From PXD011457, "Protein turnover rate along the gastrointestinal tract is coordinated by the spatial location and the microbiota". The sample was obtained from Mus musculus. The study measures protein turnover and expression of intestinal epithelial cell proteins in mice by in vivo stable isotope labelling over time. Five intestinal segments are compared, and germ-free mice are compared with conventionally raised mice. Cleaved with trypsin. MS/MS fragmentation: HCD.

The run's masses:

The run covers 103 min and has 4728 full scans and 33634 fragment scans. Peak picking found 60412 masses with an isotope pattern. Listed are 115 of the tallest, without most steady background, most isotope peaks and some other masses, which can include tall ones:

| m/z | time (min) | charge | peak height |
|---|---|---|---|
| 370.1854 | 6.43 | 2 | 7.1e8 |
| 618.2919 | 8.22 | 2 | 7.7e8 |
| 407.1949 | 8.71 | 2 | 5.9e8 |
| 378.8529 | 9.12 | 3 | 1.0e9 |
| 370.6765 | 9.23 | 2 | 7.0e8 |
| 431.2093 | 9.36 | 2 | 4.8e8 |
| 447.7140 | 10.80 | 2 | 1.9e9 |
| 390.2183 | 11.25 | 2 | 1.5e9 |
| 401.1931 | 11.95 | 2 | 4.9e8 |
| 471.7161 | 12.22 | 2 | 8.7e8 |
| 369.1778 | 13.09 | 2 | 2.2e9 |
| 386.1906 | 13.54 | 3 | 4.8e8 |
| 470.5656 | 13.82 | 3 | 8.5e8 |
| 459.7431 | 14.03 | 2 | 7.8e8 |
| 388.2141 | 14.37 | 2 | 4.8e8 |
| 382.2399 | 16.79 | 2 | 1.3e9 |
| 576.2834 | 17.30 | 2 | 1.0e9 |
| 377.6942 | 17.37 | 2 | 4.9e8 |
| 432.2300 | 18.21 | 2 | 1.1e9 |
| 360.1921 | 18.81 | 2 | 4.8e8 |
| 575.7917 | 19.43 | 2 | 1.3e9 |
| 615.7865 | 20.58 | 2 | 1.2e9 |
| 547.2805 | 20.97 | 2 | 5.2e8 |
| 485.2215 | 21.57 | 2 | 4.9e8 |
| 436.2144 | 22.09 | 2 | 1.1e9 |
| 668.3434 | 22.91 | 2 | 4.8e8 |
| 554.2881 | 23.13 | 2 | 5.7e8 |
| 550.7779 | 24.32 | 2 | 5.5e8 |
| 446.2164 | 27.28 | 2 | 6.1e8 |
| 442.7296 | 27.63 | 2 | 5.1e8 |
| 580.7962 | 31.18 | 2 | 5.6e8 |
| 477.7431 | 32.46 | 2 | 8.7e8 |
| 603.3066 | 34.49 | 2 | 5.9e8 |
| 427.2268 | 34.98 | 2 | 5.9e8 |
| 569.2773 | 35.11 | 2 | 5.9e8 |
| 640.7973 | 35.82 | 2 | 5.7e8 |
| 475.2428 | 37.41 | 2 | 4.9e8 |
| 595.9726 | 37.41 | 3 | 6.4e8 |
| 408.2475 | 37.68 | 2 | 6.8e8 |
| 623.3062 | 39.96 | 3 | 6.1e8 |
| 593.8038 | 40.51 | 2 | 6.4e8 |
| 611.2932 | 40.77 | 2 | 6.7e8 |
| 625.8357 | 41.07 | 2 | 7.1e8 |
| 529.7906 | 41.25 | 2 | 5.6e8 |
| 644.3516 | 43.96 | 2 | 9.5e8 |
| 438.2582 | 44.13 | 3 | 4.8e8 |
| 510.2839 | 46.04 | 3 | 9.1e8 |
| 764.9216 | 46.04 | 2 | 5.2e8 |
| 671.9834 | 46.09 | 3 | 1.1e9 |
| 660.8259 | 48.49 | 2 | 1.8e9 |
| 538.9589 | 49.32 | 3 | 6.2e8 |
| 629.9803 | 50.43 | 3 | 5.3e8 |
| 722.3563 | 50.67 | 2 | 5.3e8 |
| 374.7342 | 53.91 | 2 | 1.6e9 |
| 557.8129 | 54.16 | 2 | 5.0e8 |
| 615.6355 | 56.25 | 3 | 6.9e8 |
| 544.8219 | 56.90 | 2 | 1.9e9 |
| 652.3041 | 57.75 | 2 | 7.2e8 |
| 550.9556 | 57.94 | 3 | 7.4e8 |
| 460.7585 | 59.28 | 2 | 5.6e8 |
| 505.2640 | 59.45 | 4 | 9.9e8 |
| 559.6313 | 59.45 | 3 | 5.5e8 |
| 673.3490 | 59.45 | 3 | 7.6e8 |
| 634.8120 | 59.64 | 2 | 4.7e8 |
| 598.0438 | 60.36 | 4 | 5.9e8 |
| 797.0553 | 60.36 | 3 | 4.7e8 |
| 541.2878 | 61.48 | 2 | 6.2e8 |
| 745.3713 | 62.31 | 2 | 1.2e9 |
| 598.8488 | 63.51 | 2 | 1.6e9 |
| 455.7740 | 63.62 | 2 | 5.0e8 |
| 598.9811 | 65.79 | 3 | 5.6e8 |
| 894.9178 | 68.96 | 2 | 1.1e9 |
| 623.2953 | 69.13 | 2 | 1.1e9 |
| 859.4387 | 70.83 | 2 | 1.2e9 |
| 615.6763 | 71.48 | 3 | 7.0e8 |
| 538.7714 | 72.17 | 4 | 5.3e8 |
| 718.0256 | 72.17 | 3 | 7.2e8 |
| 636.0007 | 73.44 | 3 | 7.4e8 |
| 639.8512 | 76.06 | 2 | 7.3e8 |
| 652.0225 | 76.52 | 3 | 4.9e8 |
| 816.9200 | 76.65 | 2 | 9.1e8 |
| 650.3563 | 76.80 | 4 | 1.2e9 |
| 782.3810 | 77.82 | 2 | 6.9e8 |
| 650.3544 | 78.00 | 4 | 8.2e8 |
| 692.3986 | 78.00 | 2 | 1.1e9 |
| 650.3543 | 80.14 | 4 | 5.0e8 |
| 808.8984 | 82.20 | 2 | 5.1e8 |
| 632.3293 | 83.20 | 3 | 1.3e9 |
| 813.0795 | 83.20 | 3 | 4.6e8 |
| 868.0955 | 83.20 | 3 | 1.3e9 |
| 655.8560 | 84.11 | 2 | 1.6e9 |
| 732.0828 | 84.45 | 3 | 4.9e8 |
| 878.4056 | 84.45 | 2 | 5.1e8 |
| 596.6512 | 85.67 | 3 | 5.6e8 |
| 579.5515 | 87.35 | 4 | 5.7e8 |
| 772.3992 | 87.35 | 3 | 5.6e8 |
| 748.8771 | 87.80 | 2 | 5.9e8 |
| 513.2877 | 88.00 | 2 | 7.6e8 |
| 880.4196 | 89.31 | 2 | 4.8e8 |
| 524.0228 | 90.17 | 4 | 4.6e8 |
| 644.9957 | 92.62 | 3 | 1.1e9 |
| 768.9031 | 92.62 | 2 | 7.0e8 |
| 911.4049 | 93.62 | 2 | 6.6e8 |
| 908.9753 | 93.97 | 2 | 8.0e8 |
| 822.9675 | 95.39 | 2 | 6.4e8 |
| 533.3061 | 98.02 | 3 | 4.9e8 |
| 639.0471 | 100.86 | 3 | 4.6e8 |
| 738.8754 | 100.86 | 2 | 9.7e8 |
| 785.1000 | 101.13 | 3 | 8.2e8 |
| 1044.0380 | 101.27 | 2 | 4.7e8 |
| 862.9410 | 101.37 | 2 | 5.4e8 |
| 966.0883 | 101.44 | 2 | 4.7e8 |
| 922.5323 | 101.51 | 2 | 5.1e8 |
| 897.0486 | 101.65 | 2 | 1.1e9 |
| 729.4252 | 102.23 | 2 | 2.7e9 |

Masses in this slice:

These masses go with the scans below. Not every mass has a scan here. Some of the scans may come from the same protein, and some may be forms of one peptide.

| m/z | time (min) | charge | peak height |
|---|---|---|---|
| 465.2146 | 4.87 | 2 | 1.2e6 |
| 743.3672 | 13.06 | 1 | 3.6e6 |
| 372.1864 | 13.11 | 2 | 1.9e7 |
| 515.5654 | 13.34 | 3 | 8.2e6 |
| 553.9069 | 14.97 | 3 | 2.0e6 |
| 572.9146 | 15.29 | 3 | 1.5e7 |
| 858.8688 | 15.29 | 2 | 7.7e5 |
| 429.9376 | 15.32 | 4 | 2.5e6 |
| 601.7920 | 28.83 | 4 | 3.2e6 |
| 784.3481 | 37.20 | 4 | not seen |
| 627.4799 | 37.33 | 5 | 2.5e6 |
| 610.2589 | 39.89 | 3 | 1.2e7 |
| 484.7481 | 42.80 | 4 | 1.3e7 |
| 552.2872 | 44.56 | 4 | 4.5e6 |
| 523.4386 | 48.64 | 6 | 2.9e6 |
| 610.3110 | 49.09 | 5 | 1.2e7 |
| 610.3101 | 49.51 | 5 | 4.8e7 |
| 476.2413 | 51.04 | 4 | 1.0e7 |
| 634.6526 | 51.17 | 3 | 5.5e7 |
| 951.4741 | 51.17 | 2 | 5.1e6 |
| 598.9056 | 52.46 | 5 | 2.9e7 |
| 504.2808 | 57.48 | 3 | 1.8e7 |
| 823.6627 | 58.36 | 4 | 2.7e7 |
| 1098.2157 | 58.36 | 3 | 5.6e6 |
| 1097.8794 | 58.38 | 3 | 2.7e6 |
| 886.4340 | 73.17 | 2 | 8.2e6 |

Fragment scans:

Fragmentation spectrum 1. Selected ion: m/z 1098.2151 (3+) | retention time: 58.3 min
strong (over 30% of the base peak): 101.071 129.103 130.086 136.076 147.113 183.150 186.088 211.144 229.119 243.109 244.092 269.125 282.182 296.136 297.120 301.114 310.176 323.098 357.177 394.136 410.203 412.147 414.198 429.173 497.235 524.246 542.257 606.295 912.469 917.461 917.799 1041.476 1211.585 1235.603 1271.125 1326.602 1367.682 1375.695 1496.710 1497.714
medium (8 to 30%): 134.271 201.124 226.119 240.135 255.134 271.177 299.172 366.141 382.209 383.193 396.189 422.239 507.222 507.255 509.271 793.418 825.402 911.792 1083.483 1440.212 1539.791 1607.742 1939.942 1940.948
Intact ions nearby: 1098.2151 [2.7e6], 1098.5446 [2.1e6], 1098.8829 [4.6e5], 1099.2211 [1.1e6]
Ranking:
* LDQGGAPLAGTN(deam)KETTIQGLDGLSERC(cam)AQYK | 0.50
* LDQGGAPLAGTNKETTIQGLDGLSERC(cam)AQYK with an M+1 precursor | 0.25
From: Fructose-bisphosphate aldolase B (Aldob, Q91Y97), if the peptide is right
Ion assignments (top candidate):
- imm(Q), 101.071
- y10, 1211.585
- y1, 147.113
- y1-H2O, 129.103
- internal GGA, 186.088
- y2, 310.176
- y10 2+, 606.295
- b6-H2O, 524.246
- internal QGG, 243.109
- b2, 229.119
- b4, 414.198
- internal DQG, 301.114
- y13 M+1, 1497.714
- y22 2+, 1235.603
- imm(Y), 136.076
- b3, 357.177
- y11, 1326.602
- internal APL, 282.182
- y8, 1041.476
- y25-NH3 2+, 1367.682
- b6, 542.257
- y23 2+, 1271.125
- y1-NH3, 130.086
- y13, 1496.710
- y6, 825.402
- y17 M+1, 1940.948
- y4, 509.271
- a2, 201.124
- internal GAP, 226.119
- y27 2+, 1440.212
- internal IQG, 299.172
- b4-H2O, 396.189
- y14-NH3, 1607.742
- y17, 1939.942

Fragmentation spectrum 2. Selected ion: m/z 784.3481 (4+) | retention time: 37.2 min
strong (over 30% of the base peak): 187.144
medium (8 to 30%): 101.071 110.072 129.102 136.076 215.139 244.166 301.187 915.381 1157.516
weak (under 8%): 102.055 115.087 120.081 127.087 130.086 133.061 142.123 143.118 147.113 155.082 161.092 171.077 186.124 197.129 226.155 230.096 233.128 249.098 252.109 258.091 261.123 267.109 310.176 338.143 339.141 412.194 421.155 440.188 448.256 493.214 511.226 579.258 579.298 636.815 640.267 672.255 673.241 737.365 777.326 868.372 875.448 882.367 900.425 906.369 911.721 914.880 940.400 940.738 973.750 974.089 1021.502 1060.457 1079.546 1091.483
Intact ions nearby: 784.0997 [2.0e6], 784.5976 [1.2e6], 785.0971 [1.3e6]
Ranking:
* TLTSGGHAEHEGKPYC(cam)NHPC(cam)YSAMFGPK with an M+1 precursor | 0.85
From: Cysteine-rich protein 1 (Crip1, P63254)
Ion assignments:
- a2, 187.144
- b2, 215.139
- imm(H), 110.072
- y1-H2O, 129.102
- y10, 1157.516
- y2, 244.166
- y15 2+ M+1, 915.381
- imm(Y), 136.076
- y3, 301.187
- y1, 147.113
- y8, 900.425
- y4, 448.256
- imm(F), 120.081
- y26 3+ M+1, 974.089
- y10 2+, 579.258
- y15 2+, 914.880
- internal PYC(cam), 421.155
- internal PC(cam), 258.091
- y2-H2O, 226.155
- y1-NH3, 130.086
- y15-NH3 2+, 906.369
- internal GP-CO, 127.087
- y9, 1060.457
- imm(E), 102.055
- y7, 737.365
- internal PC(cam)-CO, 230.096
- internal GP, 155.082
- y26 3+, 973.750
- internal EH-H2O, 249.098
- y5, 579.298
- internal PY, 261.123
- internal EH, 267.109
- internal HAE, 338.143
- internal SGGH, 339.141
- internal PY-CO, 233.128
- b2-H2O, 197.129
- internal PYC(cam)NH, 672.255
- internal NH, 252.109
- internal GK, 186.124

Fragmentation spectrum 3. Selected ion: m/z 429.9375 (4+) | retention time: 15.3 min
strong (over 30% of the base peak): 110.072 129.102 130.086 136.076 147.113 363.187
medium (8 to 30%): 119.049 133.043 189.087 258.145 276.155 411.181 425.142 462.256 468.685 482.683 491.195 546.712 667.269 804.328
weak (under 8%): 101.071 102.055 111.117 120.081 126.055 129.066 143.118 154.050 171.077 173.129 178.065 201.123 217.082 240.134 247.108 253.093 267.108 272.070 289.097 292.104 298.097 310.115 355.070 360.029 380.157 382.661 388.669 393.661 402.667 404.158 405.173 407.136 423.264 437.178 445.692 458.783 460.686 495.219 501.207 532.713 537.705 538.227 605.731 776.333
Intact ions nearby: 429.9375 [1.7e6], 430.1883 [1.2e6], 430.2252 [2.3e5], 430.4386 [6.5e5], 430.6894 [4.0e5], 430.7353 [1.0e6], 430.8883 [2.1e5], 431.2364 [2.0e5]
Ranking:
* GDHDLEHC(cam)QYVSEK | 0.99
From: Fructose-bisphosphate aldolase B (Aldob, Q91Y97)
Ion assignments:
- imm(Y), 136.076
- y3, 363.187
- y1, 147.113
- y1-H2O, 129.102
- y1-NH3, 130.086
- imm(H), 110.072
- y2-H2O, 258.145
- internal SE-CO, 189.087
- imm(C(cam)), 133.043
- b8 2+, 482.683
- y4, 462.256
- b9 2+, 546.712
- b6, 667.269
- b4, 425.142
- y2, 276.155
- b7, 804.328
- b3, 310.115
- b7 2+, 402.667
- b3-H2O, 292.104
- internal SE, 217.082
- imm(Q), 101.071
- internal DH, 253.093
- b5, 538.227
- internal C(cam)Q, 289.097
- b7-H2O 2+, 393.661
- a7, 776.333
- imm(E), 102.055
- b4-H2O, 407.136
- internal EH, 267.108
- b9-H2O 2+, 537.705
- internal HDLE, 495.219
- internal HC(cam), 298.097

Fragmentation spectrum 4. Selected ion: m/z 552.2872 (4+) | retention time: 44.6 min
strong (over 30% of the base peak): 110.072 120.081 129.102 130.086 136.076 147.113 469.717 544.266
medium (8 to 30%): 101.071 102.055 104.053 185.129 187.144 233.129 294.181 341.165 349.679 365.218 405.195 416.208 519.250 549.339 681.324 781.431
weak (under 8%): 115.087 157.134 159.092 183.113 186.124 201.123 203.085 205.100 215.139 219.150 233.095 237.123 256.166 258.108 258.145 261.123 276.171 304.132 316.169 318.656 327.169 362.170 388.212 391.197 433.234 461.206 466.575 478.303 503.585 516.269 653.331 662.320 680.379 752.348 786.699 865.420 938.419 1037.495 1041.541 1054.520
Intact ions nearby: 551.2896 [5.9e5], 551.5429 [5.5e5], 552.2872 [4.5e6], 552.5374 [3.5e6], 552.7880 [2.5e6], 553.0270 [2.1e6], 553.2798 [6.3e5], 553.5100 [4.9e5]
Ranking:
* RC(cam)VQHQEVKPYTMALAFK | 0.99
From: 5-formyltetrahydrofolate cyclo-ligase (Mthfs, Q9D110)
Ion assignments:
- imm(F), 120.081
- y1-H2O, 129.102
- imm(H), 110.072
- y1-NH3, 130.086
- y1, 147.113
- imm(Y), 136.076
- b4, 544.266
- b7 2+, 469.717
- b6 2+, 405.195
- imm(Q), 101.071
- y2, 294.181
- internal PY-CO, 233.129
- b5, 681.324
- imm(M), 104.053
- y3, 365.218
- b8 2+, 519.250
- internal AL, 185.129
- imm(E), 102.055
- b5 2+, 341.165
- y5, 549.339
- y7, 781.431
- b3, 416.208
- internal AL-CO, 157.134
- b7, 938.419
- y6, 680.379
- internal TMA, 304.132
- a5, 653.331
- a3, 388.212
- internal PY, 261.123
- a4, 516.269
- internal PYT, 362.170
- b8, 1037.495
- internal ALA, 256.166
- internal QE, 258.108
- b7-NH3 2+, 461.206
- y4, 478.303
- internal MA, 203.085
- y2-H2O, 276.171
- internal TM, 233.095
- y3 2+, 183.113
- y9, 1041.541
- internal TM-CO, 205.100
- internal MAL, 316.169

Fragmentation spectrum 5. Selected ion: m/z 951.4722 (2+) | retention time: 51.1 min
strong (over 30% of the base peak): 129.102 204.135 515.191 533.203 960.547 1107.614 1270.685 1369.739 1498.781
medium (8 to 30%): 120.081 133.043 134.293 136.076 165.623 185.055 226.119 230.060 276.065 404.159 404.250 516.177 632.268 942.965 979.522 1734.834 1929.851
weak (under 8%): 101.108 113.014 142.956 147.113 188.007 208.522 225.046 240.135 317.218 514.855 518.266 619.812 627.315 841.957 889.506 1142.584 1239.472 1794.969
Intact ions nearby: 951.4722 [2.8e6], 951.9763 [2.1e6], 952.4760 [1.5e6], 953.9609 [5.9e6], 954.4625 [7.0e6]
Ranking:
* C(cam)DKEVYFAERVTSLGK | 0.99
From: Cysteine-rich protein 1 (Crip1, P63254)
Ion assignments:
- y1-H2O, 129.102
- b4, 533.203
- y11, 1270.685
- y10, 1107.614
- b4-H2O, 515.191
- y12, 1369.739
- y2, 204.135
- y9, 960.547
- y13, 1498.781
- b2, 276.065
- b3, 404.159
- a1, 133.043
- b5, 632.268
- y4, 404.250
- b4-NH3, 516.177
- prec-NH3 2+, 942.965
- imm(Y), 136.076
- imm(F), 120.081
- y1, 147.113
- y8, 889.506
- y3, 317.218
- imm(K), 101.108

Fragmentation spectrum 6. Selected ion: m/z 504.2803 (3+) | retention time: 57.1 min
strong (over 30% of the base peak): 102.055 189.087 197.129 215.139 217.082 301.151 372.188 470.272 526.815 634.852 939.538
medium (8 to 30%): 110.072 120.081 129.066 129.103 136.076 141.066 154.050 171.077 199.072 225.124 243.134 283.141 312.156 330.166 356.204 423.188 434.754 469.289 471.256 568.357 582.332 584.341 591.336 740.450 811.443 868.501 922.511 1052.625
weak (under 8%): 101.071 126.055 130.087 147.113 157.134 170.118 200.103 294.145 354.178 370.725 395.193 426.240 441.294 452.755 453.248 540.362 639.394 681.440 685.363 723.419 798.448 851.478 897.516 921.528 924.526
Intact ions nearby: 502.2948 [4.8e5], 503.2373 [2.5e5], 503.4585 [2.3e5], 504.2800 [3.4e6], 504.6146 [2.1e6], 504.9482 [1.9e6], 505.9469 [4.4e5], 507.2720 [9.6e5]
Ranking:
* ELSEIAQRIVAN(-nh3)GK | 0.75
From: Fructose-bisphosphate aldolase B (Aldob, Q91Y97), if the peptide is right
Ion assignments:
- a2, 215.139
- y9 2+, 470.272
- internal SE, 217.082
- y10 2+, 526.815
- y4, 372.188
- y9, 939.538
- y12 2+, 634.852
- internal SE-CO, 189.087
- y3, 301.151
- a1, 102.055
- y1-H2O, 129.103
- internal SE-H2O, 199.072
- b2-H2O, 225.124
- y5, 471.256
- b3-H2O, 312.156
- y11 2+, 591.336
- y11-H2O 2+, 582.332
- y8 2+, 434.754
- y8, 868.501
- y3-H2O, 283.141
- y10, 1052.625
- b2, 243.134
- internal IAQR, 469.289
- internal AQR, 356.204
- b3, 330.166
- y9-NH3, 922.511
- y6, 584.341
- y4-H2O, 354.178
- y1, 147.113
- y8-NH3, 851.478
- y7 2+, 370.725
- y8-NH3 2+, 426.240
- internal AQ, 200.103
- y1-NH3, 130.087
- imm(Q), 101.071
- y7-NH3, 723.419

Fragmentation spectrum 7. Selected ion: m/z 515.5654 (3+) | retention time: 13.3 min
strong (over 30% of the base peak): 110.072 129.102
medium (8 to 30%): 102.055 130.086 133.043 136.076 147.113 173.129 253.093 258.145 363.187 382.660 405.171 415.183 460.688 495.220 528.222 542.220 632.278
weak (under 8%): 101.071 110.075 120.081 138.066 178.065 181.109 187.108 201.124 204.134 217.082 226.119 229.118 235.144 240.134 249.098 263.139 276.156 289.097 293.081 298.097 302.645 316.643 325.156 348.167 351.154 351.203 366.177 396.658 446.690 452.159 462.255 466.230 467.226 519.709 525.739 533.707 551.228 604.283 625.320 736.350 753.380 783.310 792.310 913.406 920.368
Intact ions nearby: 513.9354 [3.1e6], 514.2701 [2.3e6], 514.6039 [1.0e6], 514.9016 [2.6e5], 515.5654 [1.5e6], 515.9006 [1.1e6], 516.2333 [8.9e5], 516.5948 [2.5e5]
Relative to scan 3, the neutral mass is about 172.05 Da lighter. Recurring here: that scan's y1, y2, y3 and y4. Moved by the same mass, divided by the ion's charge: scan 3's b4 to 253.093 (b2 here), b5 to 366.177 (b3 here), b6 to 495.220 (b4 here), b7 to 632.278 (b5 here), b7 2+ to 316.643 (b5 2+ here).
Ranking:
* HDLEHC(cam)QYVSEK | 0.99
From: Fructose-bisphosphate aldolase B (Aldob, Q91Y97)
Ion assignments:
- imm(H), 110.072
- y1-H2O, 129.102
- b7 2+, 460.688
- y1-NH3, 130.086
- y1, 147.113
- b2, 253.093
- b4, 495.220
- imm(Y), 136.076
- y3, 363.187
- imm(C(cam)), 133.043
- b8 2+, 542.220
- imm(E), 102.055
- y2-H2O, 258.145
- b5, 632.278
- internal C(cam)Q, 289.097
- b5 2+, 316.643
- b6 2+, 396.658
- b3-H2O, 348.167
- b3, 366.177
- internal DL-CO, 201.124
- y7, 913.406
- a4, 467.226
- a5, 604.283
- internal C(cam)QY, 452.159
- y4, 462.255
- y5, 625.320
- y2, 276.156
- imm(Q), 101.071
- internal YV-CO, 235.144
- b6, 792.310
- internal SE, 217.082
- b7, 920.368
- internal HC(cam), 298.097
- y6-NH3, 736.350
- b8-NH3 2+, 533.707
- internal YV, 263.139
- internal VS, 187.108
- y8 2+, 525.739
- internal DL, 229.118
- y6, 753.380
- internal C(cam)QYV, 551.228

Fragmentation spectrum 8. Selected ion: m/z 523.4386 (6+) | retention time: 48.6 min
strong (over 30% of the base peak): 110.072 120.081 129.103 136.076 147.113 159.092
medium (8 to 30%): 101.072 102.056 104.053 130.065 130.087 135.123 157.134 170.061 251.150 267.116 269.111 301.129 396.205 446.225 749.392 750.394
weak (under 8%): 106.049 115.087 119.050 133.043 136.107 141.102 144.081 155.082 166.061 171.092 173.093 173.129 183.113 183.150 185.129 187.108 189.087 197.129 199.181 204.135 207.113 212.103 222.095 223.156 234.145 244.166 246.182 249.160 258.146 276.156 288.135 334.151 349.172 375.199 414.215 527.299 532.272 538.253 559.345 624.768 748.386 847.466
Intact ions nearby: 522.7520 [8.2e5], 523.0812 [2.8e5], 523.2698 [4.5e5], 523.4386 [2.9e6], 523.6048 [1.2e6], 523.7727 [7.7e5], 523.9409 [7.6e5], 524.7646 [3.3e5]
Ranking: not identified

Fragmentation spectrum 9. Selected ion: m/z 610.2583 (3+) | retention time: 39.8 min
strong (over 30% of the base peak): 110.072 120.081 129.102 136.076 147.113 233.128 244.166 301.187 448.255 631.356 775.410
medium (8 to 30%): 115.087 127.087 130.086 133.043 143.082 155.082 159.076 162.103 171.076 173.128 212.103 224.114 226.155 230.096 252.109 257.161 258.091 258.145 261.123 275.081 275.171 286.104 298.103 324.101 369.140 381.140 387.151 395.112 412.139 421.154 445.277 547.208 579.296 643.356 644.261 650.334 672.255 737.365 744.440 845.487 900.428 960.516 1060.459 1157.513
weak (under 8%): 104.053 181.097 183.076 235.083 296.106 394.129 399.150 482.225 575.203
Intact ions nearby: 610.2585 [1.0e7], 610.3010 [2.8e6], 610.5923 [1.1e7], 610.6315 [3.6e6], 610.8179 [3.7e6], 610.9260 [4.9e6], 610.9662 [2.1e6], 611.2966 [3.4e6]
Ranking:
* PYC(cam)NHPC(cam)YSAMFGPK | 0.99
From: Cysteine-rich protein 1 (Crip1, P63254)
Ion assignments:
- y2, 244.166
- imm(Y), 136.076
- imm(H), 110.072
- a2, 233.128
- y3, 301.187
- y1-H2O, 129.102
- y1, 147.113
- y4, 448.255
- imm(F), 120.081
- y10, 1157.513
- internal PC(cam), 258.091
- y2-H2O, 226.155
- y1-NH3, 130.086
- y8, 900.428
- y7, 737.365
- internal PC(cam)-CO, 230.096
- internal GP, 155.082
- internal YC(cam), 324.101
- y9, 1060.459
- internal C(cam)NH, 412.139
- b2, 261.123
- b3, 421.154
- internal GP-CO, 127.087
- internal SA, 159.076
- y5, 579.296
- internal NH-CO, 224.114
- b5, 672.255
- internal NH, 252.109
- a5, 644.261
- imm(C(cam)), 133.043
- internal C(cam)N, 275.081
- y6, 650.334
- imm(M), 104.053
- internal YC(cam)NH, 575.203
- internal YC(cam)-CO, 296.106

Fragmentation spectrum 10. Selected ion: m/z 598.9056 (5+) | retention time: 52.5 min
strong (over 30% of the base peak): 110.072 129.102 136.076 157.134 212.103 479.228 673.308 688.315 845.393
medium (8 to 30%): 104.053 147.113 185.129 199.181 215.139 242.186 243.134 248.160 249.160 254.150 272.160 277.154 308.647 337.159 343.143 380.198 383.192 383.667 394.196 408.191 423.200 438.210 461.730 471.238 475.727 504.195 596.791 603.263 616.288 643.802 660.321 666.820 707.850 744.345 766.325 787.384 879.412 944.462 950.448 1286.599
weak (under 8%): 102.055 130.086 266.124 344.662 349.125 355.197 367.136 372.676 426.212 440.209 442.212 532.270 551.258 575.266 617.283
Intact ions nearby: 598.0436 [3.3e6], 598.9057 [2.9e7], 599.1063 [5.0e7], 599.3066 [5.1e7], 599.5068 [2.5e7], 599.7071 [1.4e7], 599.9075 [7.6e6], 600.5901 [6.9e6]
Ranking:
* ALNDHHVYLEGTLLKPNMVTAGHAC(cam)TK | 0.99
From: Fructose-bisphosphate aldolase B (Aldob, Q91Y97)
Ion assignments:
- y1-H2O, 129.102
- a2, 157.134
- imm(Y), 136.076
- y8, 845.393
- imm(H), 110.072
- internal PN, 212.103
- y6, 673.308
- y4, 479.228
- b6, 688.315
- y7, 744.345
- internal PNM, 343.143
- b7, 787.384
- y3, 408.191
- y12, 1286.599
- y12 2+, 643.802
- internal YL-CO, 249.160
- b2, 185.129
- internal GTL-H2O, 254.150
- internal TL, 215.139
- b8 2+, 475.727
- y5 2+, 308.647
- imm(M), 104.053
- internal NDHH, 504.195
- b12-H2O 2+, 666.820
- y5, 616.288
- internal LK, 242.186
- y9, 944.462
- y6 2+, 337.159
- y2, 248.160
- y8 2+, 423.200
- b8, 950.448
- a6, 660.321
- y13 2+, 707.850
- internal LE, 243.134
- b7 2+, 394.196
- internal GTL, 272.160
- y1, 147.113
- internal KPNM, 471.238
- b10 2+, 596.791
- internal YL, 277.154
- y7 2+, 372.676
- internal AGH, 266.124
- internal PNMV, 442.212
- b9 2+, 532.270
- imm(E), 102.055
- b5, 551.258
- y1-NH3, 130.086
- internal NDH, 367.136
- b6 2+, 344.662

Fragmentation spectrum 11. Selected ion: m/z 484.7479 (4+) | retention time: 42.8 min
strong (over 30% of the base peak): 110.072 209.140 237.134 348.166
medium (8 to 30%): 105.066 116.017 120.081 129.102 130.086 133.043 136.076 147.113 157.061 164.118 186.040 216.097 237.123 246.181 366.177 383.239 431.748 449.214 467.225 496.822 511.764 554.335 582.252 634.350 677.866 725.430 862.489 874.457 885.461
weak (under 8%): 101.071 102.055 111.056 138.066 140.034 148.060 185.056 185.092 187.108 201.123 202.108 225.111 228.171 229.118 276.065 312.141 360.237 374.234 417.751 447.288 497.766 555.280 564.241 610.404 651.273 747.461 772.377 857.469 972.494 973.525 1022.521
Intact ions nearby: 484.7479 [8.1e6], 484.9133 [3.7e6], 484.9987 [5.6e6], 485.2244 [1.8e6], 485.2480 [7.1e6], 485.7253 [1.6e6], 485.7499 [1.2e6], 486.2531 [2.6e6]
Ranking:
* HLSEDSQATLLYSKESK | 0.90
From: Biorientation of chromosomes in cell division protein 1-like 1 (Bod1l, E9Q6J5)
Ion assignments:
- imm(H), 110.072
- y1, 147.113
- y1-H2O, 129.102
- b4-H2O, 449.214
- y1-NH3, 130.086
- b5, 582.252
- y11 2+, 634.350
- imm(Y), 136.076
- b4, 467.225
- y12 2+, 677.866
- b6-H2O, 651.273
- imm(Q), 101.071
- b4-H2O 2+, 225.111
- imm(E), 102.055
- b5-H2O, 564.241

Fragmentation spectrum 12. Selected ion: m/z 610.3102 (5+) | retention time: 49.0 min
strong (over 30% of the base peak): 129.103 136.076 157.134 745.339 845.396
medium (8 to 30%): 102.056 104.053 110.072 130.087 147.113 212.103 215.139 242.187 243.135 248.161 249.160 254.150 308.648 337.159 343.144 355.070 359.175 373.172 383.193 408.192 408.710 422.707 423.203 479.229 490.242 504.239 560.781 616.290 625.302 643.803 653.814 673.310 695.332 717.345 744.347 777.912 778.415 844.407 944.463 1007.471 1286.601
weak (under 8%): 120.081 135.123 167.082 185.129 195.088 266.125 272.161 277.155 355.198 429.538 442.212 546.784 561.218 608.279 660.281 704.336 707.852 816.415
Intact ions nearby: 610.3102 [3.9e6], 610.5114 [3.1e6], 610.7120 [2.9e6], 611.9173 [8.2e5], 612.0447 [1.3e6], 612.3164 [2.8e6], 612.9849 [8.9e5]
Compared with scan 10, the neutral mass is about 57.02 Da heavier. Shared peaks include that scan's y6 2+, y7, y8, y8 2+, y9, y12, y12 2+ and y13 2+. Shifted by that mass, divided by the ion's charge: scan 10's b5 to 608.279, b6 to 745.339, b6 2+ to 373.172, b7 to 844.407, b7 2+ to 422.707.
Ranking:
* (cam)-ALNDHHVYLEGTLLKPNMVTAGHAC(cam)TK | 0.55
* ALNDH(cam)HVYLEGTLLKPNMVTAGHAC(cam)TK | 0.10
From: Fructose-bisphosphate aldolase B (Aldob, Q91Y97), if the peptide is right
Ion assignments (top candidate):
- y1-H2O, 129.103
- imm(Y), 136.076
- y8, 845.396
- b6, 745.339
- imm(H), 110.072
- b7, 844.407
- internal PN, 212.103
- b12-H2O 2+, 695.332
- y6, 673.310
- y4, 479.229
- b8 2+, 504.239
- y7, 744.347
- b7 2+, 422.707
- internal YL-CO, 249.160
- y1, 147.113
- internal PNM, 343.144
- y3, 408.192
- imm(E), 102.056
- a6, 717.345
- y1-NH3, 130.087
- internal GTL-H2O, 254.150
- y12, 1286.601
- b10 2+, 625.302
- internal TL, 215.139
- b9 2+, 560.781
- y12 2+, 643.803
- imm(M), 104.053
- b8, 1007.471
- y8 2+, 423.203
- internal LK, 242.187
- y5, 616.290
- y10 3+, 359.175
- b11 2+, 653.814
- y5 2+, 308.648
- internal LE, 243.135
- y6 2+, 337.159
- y9, 944.463
- y2, 248.161
- b6 2+, 373.172
- a7, 816.415
- b5, 608.279
- internal GTL, 272.161
- y13 2+, 707.852
- b12 2+, 704.336
- internal YL, 277.155
- internal GH, 195.088
- internal AGH, 266.125
- y12 3+, 429.538
- internal PNMV, 442.212

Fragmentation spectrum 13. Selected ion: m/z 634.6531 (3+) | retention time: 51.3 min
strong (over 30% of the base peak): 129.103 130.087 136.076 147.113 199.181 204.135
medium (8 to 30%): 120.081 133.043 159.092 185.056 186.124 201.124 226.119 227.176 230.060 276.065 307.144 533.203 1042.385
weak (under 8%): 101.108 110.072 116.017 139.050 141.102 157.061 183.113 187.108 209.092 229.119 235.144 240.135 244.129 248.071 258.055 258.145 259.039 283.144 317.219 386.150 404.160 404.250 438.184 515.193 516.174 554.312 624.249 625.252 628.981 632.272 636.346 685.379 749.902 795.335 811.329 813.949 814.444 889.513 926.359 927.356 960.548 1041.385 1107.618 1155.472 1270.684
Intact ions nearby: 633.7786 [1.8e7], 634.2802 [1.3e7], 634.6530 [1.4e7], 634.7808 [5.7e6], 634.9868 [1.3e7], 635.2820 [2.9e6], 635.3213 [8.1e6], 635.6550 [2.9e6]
Same neutral mass as scan 5, in a different charge state and at about the same time. Shared peaks include scan 5's y1, y2, y3, y4, y8, y9, y10 and y11.
Ranking:
* C(cam)DKEVYFAERVTSLGK | 0.99
From: Cysteine-rich protein 1 (Crip1, P63254)
Ion assignments:
- y1-H2O, 129.103
- y2, 204.135
- y1-NH3, 130.087
- imm(Y), 136.076
- y1, 147.113
- imm(F), 120.081
- a1, 133.043
- y2-H2O, 186.124
- b2, 276.065
- b4, 533.203
- internal VT, 201.124
- b5, 632.272
- y10, 1107.618
- y9, 960.548
- y2-NH3, 187.108
- internal EV, 229.119
- b4-H2O, 515.193
- b3, 404.160
- y13 2+, 749.902
- b4-NH3, 516.174
- internal DK, 244.129
- y14 2+ M+1, 814.444
- y4, 404.250
- y3, 317.219
- y12 2+, 685.379
- internal KE-H2O, 240.135
- internal KE, 258.145
- y10 2+, 554.312
- b3-H2O, 386.150
- b6, 795.335
- prec-NH3 3+, 628.981
- y11, 1270.684
- internal VT-H2O, 183.113
- b2-H2O, 258.055
- y8, 889.513
- imm(K), 101.108
- y14 2+, 813.949
- a2, 248.071

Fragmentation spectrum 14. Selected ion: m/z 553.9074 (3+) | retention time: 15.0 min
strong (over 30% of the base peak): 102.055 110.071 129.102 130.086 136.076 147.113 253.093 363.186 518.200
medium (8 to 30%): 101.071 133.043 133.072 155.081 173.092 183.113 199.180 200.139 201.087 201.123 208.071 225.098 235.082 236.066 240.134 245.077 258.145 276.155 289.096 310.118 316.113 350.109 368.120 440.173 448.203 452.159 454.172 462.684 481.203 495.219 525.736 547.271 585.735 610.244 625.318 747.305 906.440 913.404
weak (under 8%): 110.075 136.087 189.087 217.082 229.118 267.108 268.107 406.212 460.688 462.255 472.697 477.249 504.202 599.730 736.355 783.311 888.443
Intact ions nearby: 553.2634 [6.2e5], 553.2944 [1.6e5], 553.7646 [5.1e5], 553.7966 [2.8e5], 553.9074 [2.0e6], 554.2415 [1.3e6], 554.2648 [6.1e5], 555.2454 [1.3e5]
Compared with scan 3, this peptide measures about 57.02 Da lighter. The peaks in common include scan 3's y1, y2, y3 and y4. Shifted by that mass: scan 3's b3 to 253.093 (b2 here), b4 to 368.120 (b3 here), b5 to 481.203 (b4 here), b6 to 610.244 (b5 here), b7 to 747.305 (b6 here).
Ranking:
* DHDLEHC(cam)QYVSEK | 0.99
From: Fructose-bisphosphate aldolase B (Aldob, Q91Y97)
Ion assignments:
- imm(H), 110.071
- y1-H2O, 129.102
- b2, 253.093
- y1-NH3, 130.086
- y1, 147.113
- b8 2+, 518.200
- imm(Y), 136.076
- y3, 363.186
- imm(E), 102.055
- y3-H2O 2+, 173.092
- b3, 368.120
- y2-H2O, 258.145
- internal DL-CO, 201.123
- a2, 225.098
- imm(C(cam)), 133.043
- b5, 610.244
- internal C(cam)Q, 289.096
- y8 2+, 525.736
- y5, 625.318
- y7, 913.404
- b2-H2O, 235.082
- b4, 481.203
- y7-H2O 2+, 448.203
- imm(Q), 101.071
- b6, 747.305
- y2, 276.155
- internal HDLE, 495.219
- b7 2+, 454.172
- internal C(cam)QY, 452.159
- b3-H2O, 350.109
- internal SE, 217.082
- y4, 462.255
- y6-NH3, 736.355
- b9 2+, 599.730
- internal DL, 229.118
- internal EH, 267.108
- internal SE-CO, 189.087

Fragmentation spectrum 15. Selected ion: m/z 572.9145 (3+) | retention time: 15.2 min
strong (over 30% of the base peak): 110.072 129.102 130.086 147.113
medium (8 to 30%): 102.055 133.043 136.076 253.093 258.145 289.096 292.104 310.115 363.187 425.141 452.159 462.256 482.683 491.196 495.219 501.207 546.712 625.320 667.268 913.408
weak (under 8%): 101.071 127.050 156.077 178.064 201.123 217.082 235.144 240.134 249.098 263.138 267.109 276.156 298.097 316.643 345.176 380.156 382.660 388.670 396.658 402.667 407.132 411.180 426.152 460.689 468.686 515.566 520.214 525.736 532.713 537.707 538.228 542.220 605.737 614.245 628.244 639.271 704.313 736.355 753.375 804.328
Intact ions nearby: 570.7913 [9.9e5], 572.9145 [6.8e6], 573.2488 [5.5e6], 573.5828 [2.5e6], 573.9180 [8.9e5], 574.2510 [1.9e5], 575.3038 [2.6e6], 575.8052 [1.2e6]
The same neutral mass as scan 3, at another charge and at about the same time. The peaks in common include that scan's b7, b7 2+, b8 2+, b9 2+, y1, y2, y3 and y4.
Ranking:
* GDHDLEHC(cam)QYVSEK | 0.99
From: Fructose-bisphosphate aldolase B (Aldob, Q91Y97)
Ion assignments:
- imm(H), 110.072
- y1-H2O, 129.102
- y1-NH3, 130.086
- y1, 147.113
- y3, 363.187
- imm(Y), 136.076
- b9 2+, 546.712
- b4, 425.141
- imm(C(cam)), 133.043
- b3-H2O, 292.104
- y2-H2O, 258.145
- b6, 667.268
- internal C(cam)Q, 289.096
- internal DH, 253.093
- b3, 310.115
- y4, 462.256
- b8 2+, 482.683
- y5, 625.320
- imm(E), 102.055
- internal HDLE, 495.219
- y7, 913.408
- internal C(cam)QY, 452.159
- b4-H2O, 407.132
- b5, 538.228
- imm(Q), 101.071
- b10 2+, 628.244
- y2, 276.156
- b7, 804.328
- b9-H2O 2+, 537.707
- b7 2+, 402.667
- y8 2+, 525.736
- internal SE, 217.082
- y12 3+, 515.566
- y3-H2O, 345.176
- y6-NH3, 736.355
- internal EH, 267.109
- y11 2+, 704.313
- internal HC(cam), 298.097
- b5-H2O, 520.214
- internal YV-CO, 235.144
- internal YV, 263.138
- y6, 753.375
- internal HC(cam)Q, 426.152
- internal EH-H2O, 249.098
- a6, 639.271

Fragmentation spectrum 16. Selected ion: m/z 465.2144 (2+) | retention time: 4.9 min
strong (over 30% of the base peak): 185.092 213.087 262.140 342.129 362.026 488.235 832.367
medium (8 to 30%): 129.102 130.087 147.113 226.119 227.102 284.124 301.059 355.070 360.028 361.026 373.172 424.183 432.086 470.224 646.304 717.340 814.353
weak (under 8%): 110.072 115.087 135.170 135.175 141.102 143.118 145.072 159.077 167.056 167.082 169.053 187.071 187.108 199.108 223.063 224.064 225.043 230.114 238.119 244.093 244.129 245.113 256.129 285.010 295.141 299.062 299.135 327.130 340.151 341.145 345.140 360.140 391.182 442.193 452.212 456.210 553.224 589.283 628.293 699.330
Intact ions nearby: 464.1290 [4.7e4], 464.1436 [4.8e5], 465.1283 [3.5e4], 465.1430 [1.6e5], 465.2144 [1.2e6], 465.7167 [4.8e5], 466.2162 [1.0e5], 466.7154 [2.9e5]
Ranking:
* PDAGTPEDK | 0.99
From: Sec1 family domain-containing protein 1 (Scfd1, Q8BRF7)
Ion assignments:
- y4, 488.235
- b2, 213.087
- y2, 262.140
- a2, 185.092
- y8, 832.367
- internal PED, 342.129
- y7, 717.340
- y1-H2O, 129.102
- y1, 147.113
- internal PE, 227.102
- y1-NH3, 130.087
- b3, 284.124
- y6, 646.304
- y4-H2O, 470.224
- b5-H2O, 424.183
- y3-H2O, 373.172
- y8-H2O, 814.353
- internal DA, 187.071
- y7-H2O, 699.330
- y2-H2O, 244.129
- internal TP, 199.108
- y6-H2O, 628.293
- y5, 589.283
- b4, 341.145
- internal DAGT, 345.140
- internal GT, 159.077
- y2-NH3, 245.113
- y3, 391.182
- internal AGT, 230.114
- internal DAG, 244.093
- prec-H2O 2+, 456.210
- b5, 442.193
- a3, 256.129

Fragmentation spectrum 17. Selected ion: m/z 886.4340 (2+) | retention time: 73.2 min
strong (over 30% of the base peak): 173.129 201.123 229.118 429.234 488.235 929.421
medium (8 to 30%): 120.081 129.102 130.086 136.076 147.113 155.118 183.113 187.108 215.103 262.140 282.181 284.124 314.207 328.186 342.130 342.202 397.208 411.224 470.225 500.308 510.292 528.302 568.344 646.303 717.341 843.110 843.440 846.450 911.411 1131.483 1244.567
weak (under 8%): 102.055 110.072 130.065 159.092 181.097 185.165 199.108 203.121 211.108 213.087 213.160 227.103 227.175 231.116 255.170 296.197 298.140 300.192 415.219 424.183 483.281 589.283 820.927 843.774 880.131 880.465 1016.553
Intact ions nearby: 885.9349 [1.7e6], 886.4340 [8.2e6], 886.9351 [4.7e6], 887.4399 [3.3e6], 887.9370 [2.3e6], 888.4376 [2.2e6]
Compared with scan 16, this peptide measures about 842.44 Da heavier. Shared peaks include scan 16's y1, y2, y4, y5, y6 and y7.
Ranking:
* SLLDVISDPDAGTPEDK | 0.99
From: Sec1 family domain-containing protein 1 (Scfd1, Q8BRF7)
Ion assignments:
- b2, 201.123
- y4, 488.235
- a2, 173.129
- y9, 929.421
- internal LD, 229.118
- b4, 429.234
- y2, 262.140
- internal LDV, 328.186
- y1-H2O, 129.102
- y7, 717.341
- internal PED, 342.130
- y1, 147.113
- b4-H2O, 411.224
- b3, 314.207
- b5, 528.302
- b5-H2O, 510.292
- b8, 843.440
- y11, 1131.483
- y9-H2O, 911.411
- internal PDA, 284.124
- b2-H2O, 183.113
- a5, 500.308
- y6, 646.303
- internal DV-CO, 187.108
- y1-NH3, 130.086
- internal LLD, 342.202
- internal DV, 215.103
- internal VIS-H2O, 282.181
- y12, 1244.567
- y4-H2O, 470.225
- internal PE, 227.103
- internal DP, 213.087
- internal VI-CO, 185.165
- internal LL, 227.175
- internal TP, 199.108
- y5, 589.283
- internal DVIS, 415.219
- b3-H2O, 296.197
- internal TP-H2O, 181.097
- imm(E), 102.055
- internal VI, 213.160
- internal VIS, 300.192

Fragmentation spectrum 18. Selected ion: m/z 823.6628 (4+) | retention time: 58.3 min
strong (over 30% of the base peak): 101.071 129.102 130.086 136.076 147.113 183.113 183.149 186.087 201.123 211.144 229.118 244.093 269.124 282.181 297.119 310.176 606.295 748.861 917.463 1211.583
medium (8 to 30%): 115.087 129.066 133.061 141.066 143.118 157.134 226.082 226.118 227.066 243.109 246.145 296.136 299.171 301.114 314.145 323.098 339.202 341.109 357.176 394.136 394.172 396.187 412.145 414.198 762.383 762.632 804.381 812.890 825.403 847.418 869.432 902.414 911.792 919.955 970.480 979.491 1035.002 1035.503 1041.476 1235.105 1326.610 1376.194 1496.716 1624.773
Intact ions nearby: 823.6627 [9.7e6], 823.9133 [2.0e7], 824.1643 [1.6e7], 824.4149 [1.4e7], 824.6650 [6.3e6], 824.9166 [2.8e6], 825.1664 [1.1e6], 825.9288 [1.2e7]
Ranking:
* LDQGGAPLAGTNKETTIQGLDGLSERC(cam)AQYK | 0.99
From: Fructose-bisphosphate aldolase B (Aldob, Q91Y97)
Ion assignments:
- imm(Q), 101.071
- internal PL-CO, 183.149
- b2, 229.118
- y1-H2O, 129.102
- y10 2+, 606.295
- y25 3+, 917.463
- y2, 310.176
- a2, 201.123
- internal PL, 211.144
- y1, 147.113
- internal DQ, 244.093
- y13 2+, 748.861
- internal APL, 282.181
- y10, 1211.583
- internal QG, 186.087
- imm(Y), 136.076
- y1-NH3, 130.086
- internal GAP, 226.118
- y14-NH3 2+, 804.381
- y13, 1496.716
- y23 3+, 847.418
- y17 2+, 970.480
- y14 2+, 812.890
- y8, 1041.476
- y11, 1326.610
- b3, 357.176
- y18 2+ M+1, 1035.503
- b4, 414.198
- internal QGG, 243.109
- internal DQG, 301.114
- y15 2+, 869.432
- y6, 825.403
- internal IQG, 299.171
- y18 2+, 1035.002
- y22 2+, 1235.105
- b4-H2O, 396.187
- internal GAPL, 339.202
- y16 2+, 919.955
- internal GA, 129.066
- internal QGGA, 314.145
- y14, 1624.773

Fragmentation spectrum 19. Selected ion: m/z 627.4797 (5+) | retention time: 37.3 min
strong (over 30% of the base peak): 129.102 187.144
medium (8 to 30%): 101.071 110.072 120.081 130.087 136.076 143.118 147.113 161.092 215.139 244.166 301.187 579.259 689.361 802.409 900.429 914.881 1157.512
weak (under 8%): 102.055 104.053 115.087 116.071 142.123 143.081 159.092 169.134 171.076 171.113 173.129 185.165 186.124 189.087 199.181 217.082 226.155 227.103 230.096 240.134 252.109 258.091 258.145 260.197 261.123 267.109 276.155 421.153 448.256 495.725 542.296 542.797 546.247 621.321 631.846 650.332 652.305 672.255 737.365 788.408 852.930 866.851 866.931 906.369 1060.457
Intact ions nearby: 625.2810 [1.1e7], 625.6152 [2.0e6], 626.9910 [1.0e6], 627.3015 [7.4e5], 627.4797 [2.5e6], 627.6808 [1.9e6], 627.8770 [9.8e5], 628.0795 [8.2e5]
Relative to scan 9, the neutral mass is about 1304.61 Da heavier. Shared peaks include scan 9's y2, y3, y4, y6, y7, y8, y9 and y10.
Ranking:
* TLTSGGHAEHEGKPYC(cam)NHPC(cam)YSAMFGPK | 0.90
From: Cysteine-rich protein 1 (Crip1, P63254)
Ion assignments:
- a2, 187.144
- y1-H2O, 129.102
- imm(H), 110.072
- b2, 215.139
- y1, 147.113
- y10, 1157.512
- imm(Y), 136.076
- y10 2+, 579.259
- imm(F), 120.081
- y1-NH3, 130.087
- y3, 301.187
- y8, 900.429
- y2, 244.166
- internal TS-CO, 161.092
- y15 2+, 914.881
- imm(E), 102.055
- internal PC(cam), 258.091
- y4, 448.256
- internal GK, 186.124
- y9, 1060.457
- imm(M), 104.053
- y7, 737.365
- internal TS, 189.087
- internal PC(cam)-CO, 230.096
- y2-H2O, 226.155
- internal NH, 252.109
- internal TS-H2O, 171.076
- internal EH, 267.109
- y15-NH3 2+, 906.369
- internal PYC(cam)NH, 672.255
- y6, 650.332
- internal PY, 261.123
- internal PYC(cam), 421.153

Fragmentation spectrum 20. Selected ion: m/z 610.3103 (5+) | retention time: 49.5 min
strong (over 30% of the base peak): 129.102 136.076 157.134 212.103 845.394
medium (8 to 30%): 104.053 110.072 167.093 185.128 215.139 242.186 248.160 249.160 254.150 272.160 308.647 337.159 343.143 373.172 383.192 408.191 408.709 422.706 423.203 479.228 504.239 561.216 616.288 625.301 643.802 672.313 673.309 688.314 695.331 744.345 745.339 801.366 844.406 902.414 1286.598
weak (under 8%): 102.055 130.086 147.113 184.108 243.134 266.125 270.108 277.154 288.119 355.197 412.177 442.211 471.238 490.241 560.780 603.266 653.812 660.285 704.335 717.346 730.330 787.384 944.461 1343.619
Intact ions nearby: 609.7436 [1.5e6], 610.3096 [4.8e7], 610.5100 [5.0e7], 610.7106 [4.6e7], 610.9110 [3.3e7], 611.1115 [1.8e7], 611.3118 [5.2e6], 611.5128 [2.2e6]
Ranking:
* ALNDH(cam)HVYLEGTLLKPNMVTAGHAC(cam)TK | 0.30
* ALNDHH(cam)VYLEGTLLKPNMVTAGHAC(cam)TK | 0.30
* (cam)-ALNDHHVYLEGTLLKPNMVTAGHAC(cam)TK | 0.10
* ALND(cam)HHVYLEGTLLKPNMVTAGHAC(cam)TK | 0.05
From: Fructose-bisphosphate aldolase B (Aldob, Q91Y97), if the peptide is right
Ion assignments (top candidate):
- y1-H2O, 129.102
- a2, 157.134
- imm(Y), 136.076
- internal PN, 212.103
- y8, 845.394
- y4, 479.228
- imm(H), 110.072
- internal PNM, 343.143
- y6, 673.309
- b6, 745.339
- internal YL-CO, 249.160
- y7, 744.345
- internal GTL-H2O, 254.150
- y3, 408.191
- b2, 185.128
- b12-H2O 2+, 695.331
- internal TL, 215.139
- b8 2+, 504.239
- internal LK, 242.186
- b7, 844.406
- y12, 1286.598
- y12 2+, 643.802
- imm(M), 104.053
- b7 2+, 422.706
- y6 2+, 337.159
- b10 2+, 625.301
- y2, 248.160
- y5, 616.288
- y5 2+, 308.647
- b6 2+, 373.172
- y8 2+, 423.203
- internal GTL, 272.160
- internal NDH(cam)H, 561.216
- y9, 944.461
- internal LE, 243.134
- y1, 147.113
- b9 2+, 560.780
- internal PNMV, 442.211
- b11 2+, 653.812
- internal YL, 277.154
- y1-NH3, 130.086
- internal AGH, 266.125
- internal EGT-H2O, 270.108
- internal KPNM, 471.238
- imm(E), 102.055
- a6, 717.346
- internal EGT, 288.119
- internal PN-CO, 184.108
- b12 2+, 704.335

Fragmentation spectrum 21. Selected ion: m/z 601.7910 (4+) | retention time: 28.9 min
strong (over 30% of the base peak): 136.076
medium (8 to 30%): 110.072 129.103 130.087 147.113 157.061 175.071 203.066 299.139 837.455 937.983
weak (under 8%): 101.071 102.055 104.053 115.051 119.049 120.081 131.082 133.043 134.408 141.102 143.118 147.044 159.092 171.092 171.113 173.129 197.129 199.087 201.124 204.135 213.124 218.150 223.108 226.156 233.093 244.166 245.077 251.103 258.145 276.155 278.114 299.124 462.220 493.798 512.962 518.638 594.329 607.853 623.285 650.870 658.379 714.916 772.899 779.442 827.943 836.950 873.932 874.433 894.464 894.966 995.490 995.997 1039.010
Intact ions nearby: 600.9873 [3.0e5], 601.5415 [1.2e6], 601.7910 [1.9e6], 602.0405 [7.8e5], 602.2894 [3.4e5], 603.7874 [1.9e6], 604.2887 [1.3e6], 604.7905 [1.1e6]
Ranking:
* YYSDSDDELTVEQRRQSIAK with an M+1 precursor | 0.99
From: Biorientation of chromosomes in cell division protein 1-like 1 (Bod1l, E9Q6J5)
Ion assignments:
- imm(Y), 136.076
- a2, 299.139
- y1-H2O, 129.103
- y1, 147.113
- y1-NH3, 130.087
- internal SD, 203.066
- y14 2+ M+1, 837.455
- y16 2+, 937.983
- internal SD-CO, 175.071
- y13 2+, 779.442
- y14 2+, 836.950
- y15 2+ M+1, 894.966
- y11 2+, 658.379
- y12 2+, 714.916
- y17 2+ M+1, 995.997
- y15 2+, 894.464
- imm(E), 102.055
- y2, 218.150
- y2-NH3, 201.124
- y8 2+, 493.798
- internal YS-CO, 223.108
- imm(Q), 101.071
- internal DE, 245.077
- y14-H2O 2+, 827.943
- internal YS, 251.103
- y18 2+, 1039.010
- y10 2+, 607.853
- y17 2+, 995.490
- internal YS-H2O, 233.093

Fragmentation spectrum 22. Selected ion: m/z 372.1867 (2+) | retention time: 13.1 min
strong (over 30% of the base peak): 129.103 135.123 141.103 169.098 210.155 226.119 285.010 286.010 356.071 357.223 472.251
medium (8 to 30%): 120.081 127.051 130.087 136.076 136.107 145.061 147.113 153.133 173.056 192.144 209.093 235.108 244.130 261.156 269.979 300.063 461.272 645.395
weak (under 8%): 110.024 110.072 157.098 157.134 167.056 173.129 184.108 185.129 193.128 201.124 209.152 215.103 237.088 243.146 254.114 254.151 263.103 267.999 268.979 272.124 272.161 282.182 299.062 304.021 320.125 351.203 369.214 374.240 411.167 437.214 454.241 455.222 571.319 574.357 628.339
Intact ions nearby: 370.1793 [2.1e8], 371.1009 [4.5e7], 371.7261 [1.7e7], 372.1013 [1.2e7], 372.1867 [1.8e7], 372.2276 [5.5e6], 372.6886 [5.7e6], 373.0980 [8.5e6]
Ranking:
* DGVDFGK(+6) | 0.99
From: Fructose-bisphosphate aldolase B (Aldob, Q91Y97)
Ion assignments:
- y2, 210.155
- y3, 357.223
- y4, 472.251
- y1-H2O, 135.123
- y1, 153.133
- imm(F), 120.081
- a2, 145.061
- y2-H2O, 192.144
- y1-NH3, 136.107
- b2, 173.056
- a3, 244.130
- y5, 571.319
- y2-NH3, 193.128
- b3, 272.124
- y6, 628.339
- y4-NH3, 455.222
- y4-H2O, 454.241
- b3-H2O, 254.114
- internal DFG, 320.125

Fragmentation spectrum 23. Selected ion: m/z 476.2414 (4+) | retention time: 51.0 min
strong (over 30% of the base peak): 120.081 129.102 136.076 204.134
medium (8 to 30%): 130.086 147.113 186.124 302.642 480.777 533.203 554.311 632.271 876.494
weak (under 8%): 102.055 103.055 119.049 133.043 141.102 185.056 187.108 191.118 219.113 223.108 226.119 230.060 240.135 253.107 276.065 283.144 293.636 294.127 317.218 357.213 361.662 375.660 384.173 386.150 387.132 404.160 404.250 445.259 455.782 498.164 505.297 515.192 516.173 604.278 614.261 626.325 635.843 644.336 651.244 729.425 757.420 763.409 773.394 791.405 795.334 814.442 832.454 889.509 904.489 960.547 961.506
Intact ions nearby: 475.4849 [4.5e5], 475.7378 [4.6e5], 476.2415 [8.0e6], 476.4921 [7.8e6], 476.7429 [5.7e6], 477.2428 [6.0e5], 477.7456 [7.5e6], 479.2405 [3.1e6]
The same neutral mass as scan 13, in a different charge state and at about the same time. Shared peaks include scan 13's b6, y1, y2, y3, y4, y8, y9 and y10 2+.
Ranking:
* C(cam)DKEVYFAERVTSLGK | 0.99
From: Cysteine-rich protein 1 (Crip1, P63254)
Ion assignments:
- imm(Y), 136.076
- imm(F), 120.081
- y1-H2O, 129.102
- y2, 204.134
- y9 2+, 480.777
- y10 2+, 554.311
- y1-NH3, 130.086
- y1, 147.113
- b4, 533.203
- b5, 632.271
- y2-H2O, 186.124
- b4-H2O, 515.192
- b4-NH3, 516.173
- b2, 276.065
- b3, 404.160
- a1, 133.043
- y2-NH3, 187.108
- y8 2+, 445.259
- internal FA-CO, 191.118
- y9, 960.547
- imm(E), 102.055
- y3, 317.218
- y11 2+, 635.843
- y4, 404.250
- a5, 604.278
- b5-H2O, 614.261
- b3-H2O, 386.150
- internal FA, 219.113
- b6, 795.334
- b3-NH3, 387.132
- y8, 889.509
- y5, 505.297
- internal KEV, 357.213

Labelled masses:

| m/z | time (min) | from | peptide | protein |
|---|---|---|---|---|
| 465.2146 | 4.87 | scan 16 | PDAGTPEDK | Scfd1 |
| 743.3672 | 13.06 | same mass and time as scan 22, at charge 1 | DGVDFGK(+6) | Aldob |
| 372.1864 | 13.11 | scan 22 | DGVDFGK(+6) | Aldob |
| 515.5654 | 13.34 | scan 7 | HDLEHC(cam)QYVSEK | Aldob |
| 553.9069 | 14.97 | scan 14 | DHDLEHC(cam)QYVSEK | Aldob |
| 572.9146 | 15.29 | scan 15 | GDHDLEHC(cam)QYVSEK | Aldob |
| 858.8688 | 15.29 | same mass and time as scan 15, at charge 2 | GDHDLEHC(cam)QYVSEK | Aldob |
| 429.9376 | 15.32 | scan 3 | GDHDLEHC(cam)QYVSEK | Aldob |
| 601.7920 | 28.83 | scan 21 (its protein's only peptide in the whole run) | YYSDSDDELTVEQRRQSIAK with an M+1 precursor | Bod1l (rests on one peptide) |
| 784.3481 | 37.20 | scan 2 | TLTSGGHAEHEGKPYC(cam)NHPC(cam)YSAMFGPK with an M+1 precursor | Crip1 |
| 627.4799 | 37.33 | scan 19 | TLTSGGHAEHEGKPYC(cam)NHPC(cam)YSAMFGPK | Crip1 |
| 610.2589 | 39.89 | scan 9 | PYC(cam)NHPC(cam)YSAMFGPK | Crip1 |
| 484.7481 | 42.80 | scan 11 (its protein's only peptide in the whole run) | HLSEDSQATLLYSKESK | Bod1l (rests on one peptide) |
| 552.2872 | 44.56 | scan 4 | RC(cam)VQHQEVKPYTMALAFK | Mthfs |
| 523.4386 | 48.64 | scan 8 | unassigned | - |
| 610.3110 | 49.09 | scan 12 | (cam)-ALNDHHVYLEGTLLKPNMVTAGHAC(cam)TK (uncertain) | Aldob, if the peptide is right |
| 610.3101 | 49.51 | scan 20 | ALNDH(cam)HVYLEGTLLKPNMVTAGHAC(cam)TK (only a guess) | Aldob, if the peptide is right |
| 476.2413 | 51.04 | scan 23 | C(cam)DKEVYFAERVTSLGK | Crip1 |
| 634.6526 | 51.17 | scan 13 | C(cam)DKEVYFAERVTSLGK | Crip1 |
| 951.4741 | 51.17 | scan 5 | C(cam)DKEVYFAERVTSLGK | Crip1 |
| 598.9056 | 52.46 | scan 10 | ALNDHHVYLEGTLLKPNMVTAGHAC(cam)TK | Aldob |
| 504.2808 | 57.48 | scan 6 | ELSEIAQRIVAN(-nh3)GK (uncertain) | Aldob, if the peptide is right |
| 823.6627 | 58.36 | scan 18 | LDQGGAPLAGTNKETTIQGLDGLSERC(cam)AQYK | Aldob |
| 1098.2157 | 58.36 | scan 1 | LDQGGAPLAGTN(deam)KETTIQGLDGLSERC(cam)AQYK (only a guess) | Aldob, if the peptide is right |
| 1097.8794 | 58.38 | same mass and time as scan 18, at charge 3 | LDQGGAPLAGTNKETTIQGLDGLSERC(cam)AQYK | Aldob |
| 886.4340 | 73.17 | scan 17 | SLLDVISDPDAGTPEDK | Scfd1 |

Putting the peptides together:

- Scans 2, 5, 9, 13, 19 and 23: 3 peptides of Cysteine-rich protein 1 (Crip1, P63254). These scans cover residues 7-22 and 37-64 of its 77 residues.
- Scans 3, 7, 10, 14, 15, 18 and 22: 6 peptides of Fructose-bisphosphate aldolase B (Aldob, Q91Y97). These scans cover residues 109-139, 141-147, 195-208 and 216-242 of its 364 residues. Scans 1, 6, 12 and 20 may belong here too.
- Scans 11 and 21: 2 peptides of Biorientation of chromosomes in cell division protein 1-like 1 (Bod1l, E9Q6J5). These scans cover residues 478-497 and 1362-1378 of its 3032 residues.
- Scans 16 and 17: 2 peptides of Sec1 family domain-containing protein 1 (Scfd1, Q8BRF7). These scans cover residues 434-450 of its 639 residues.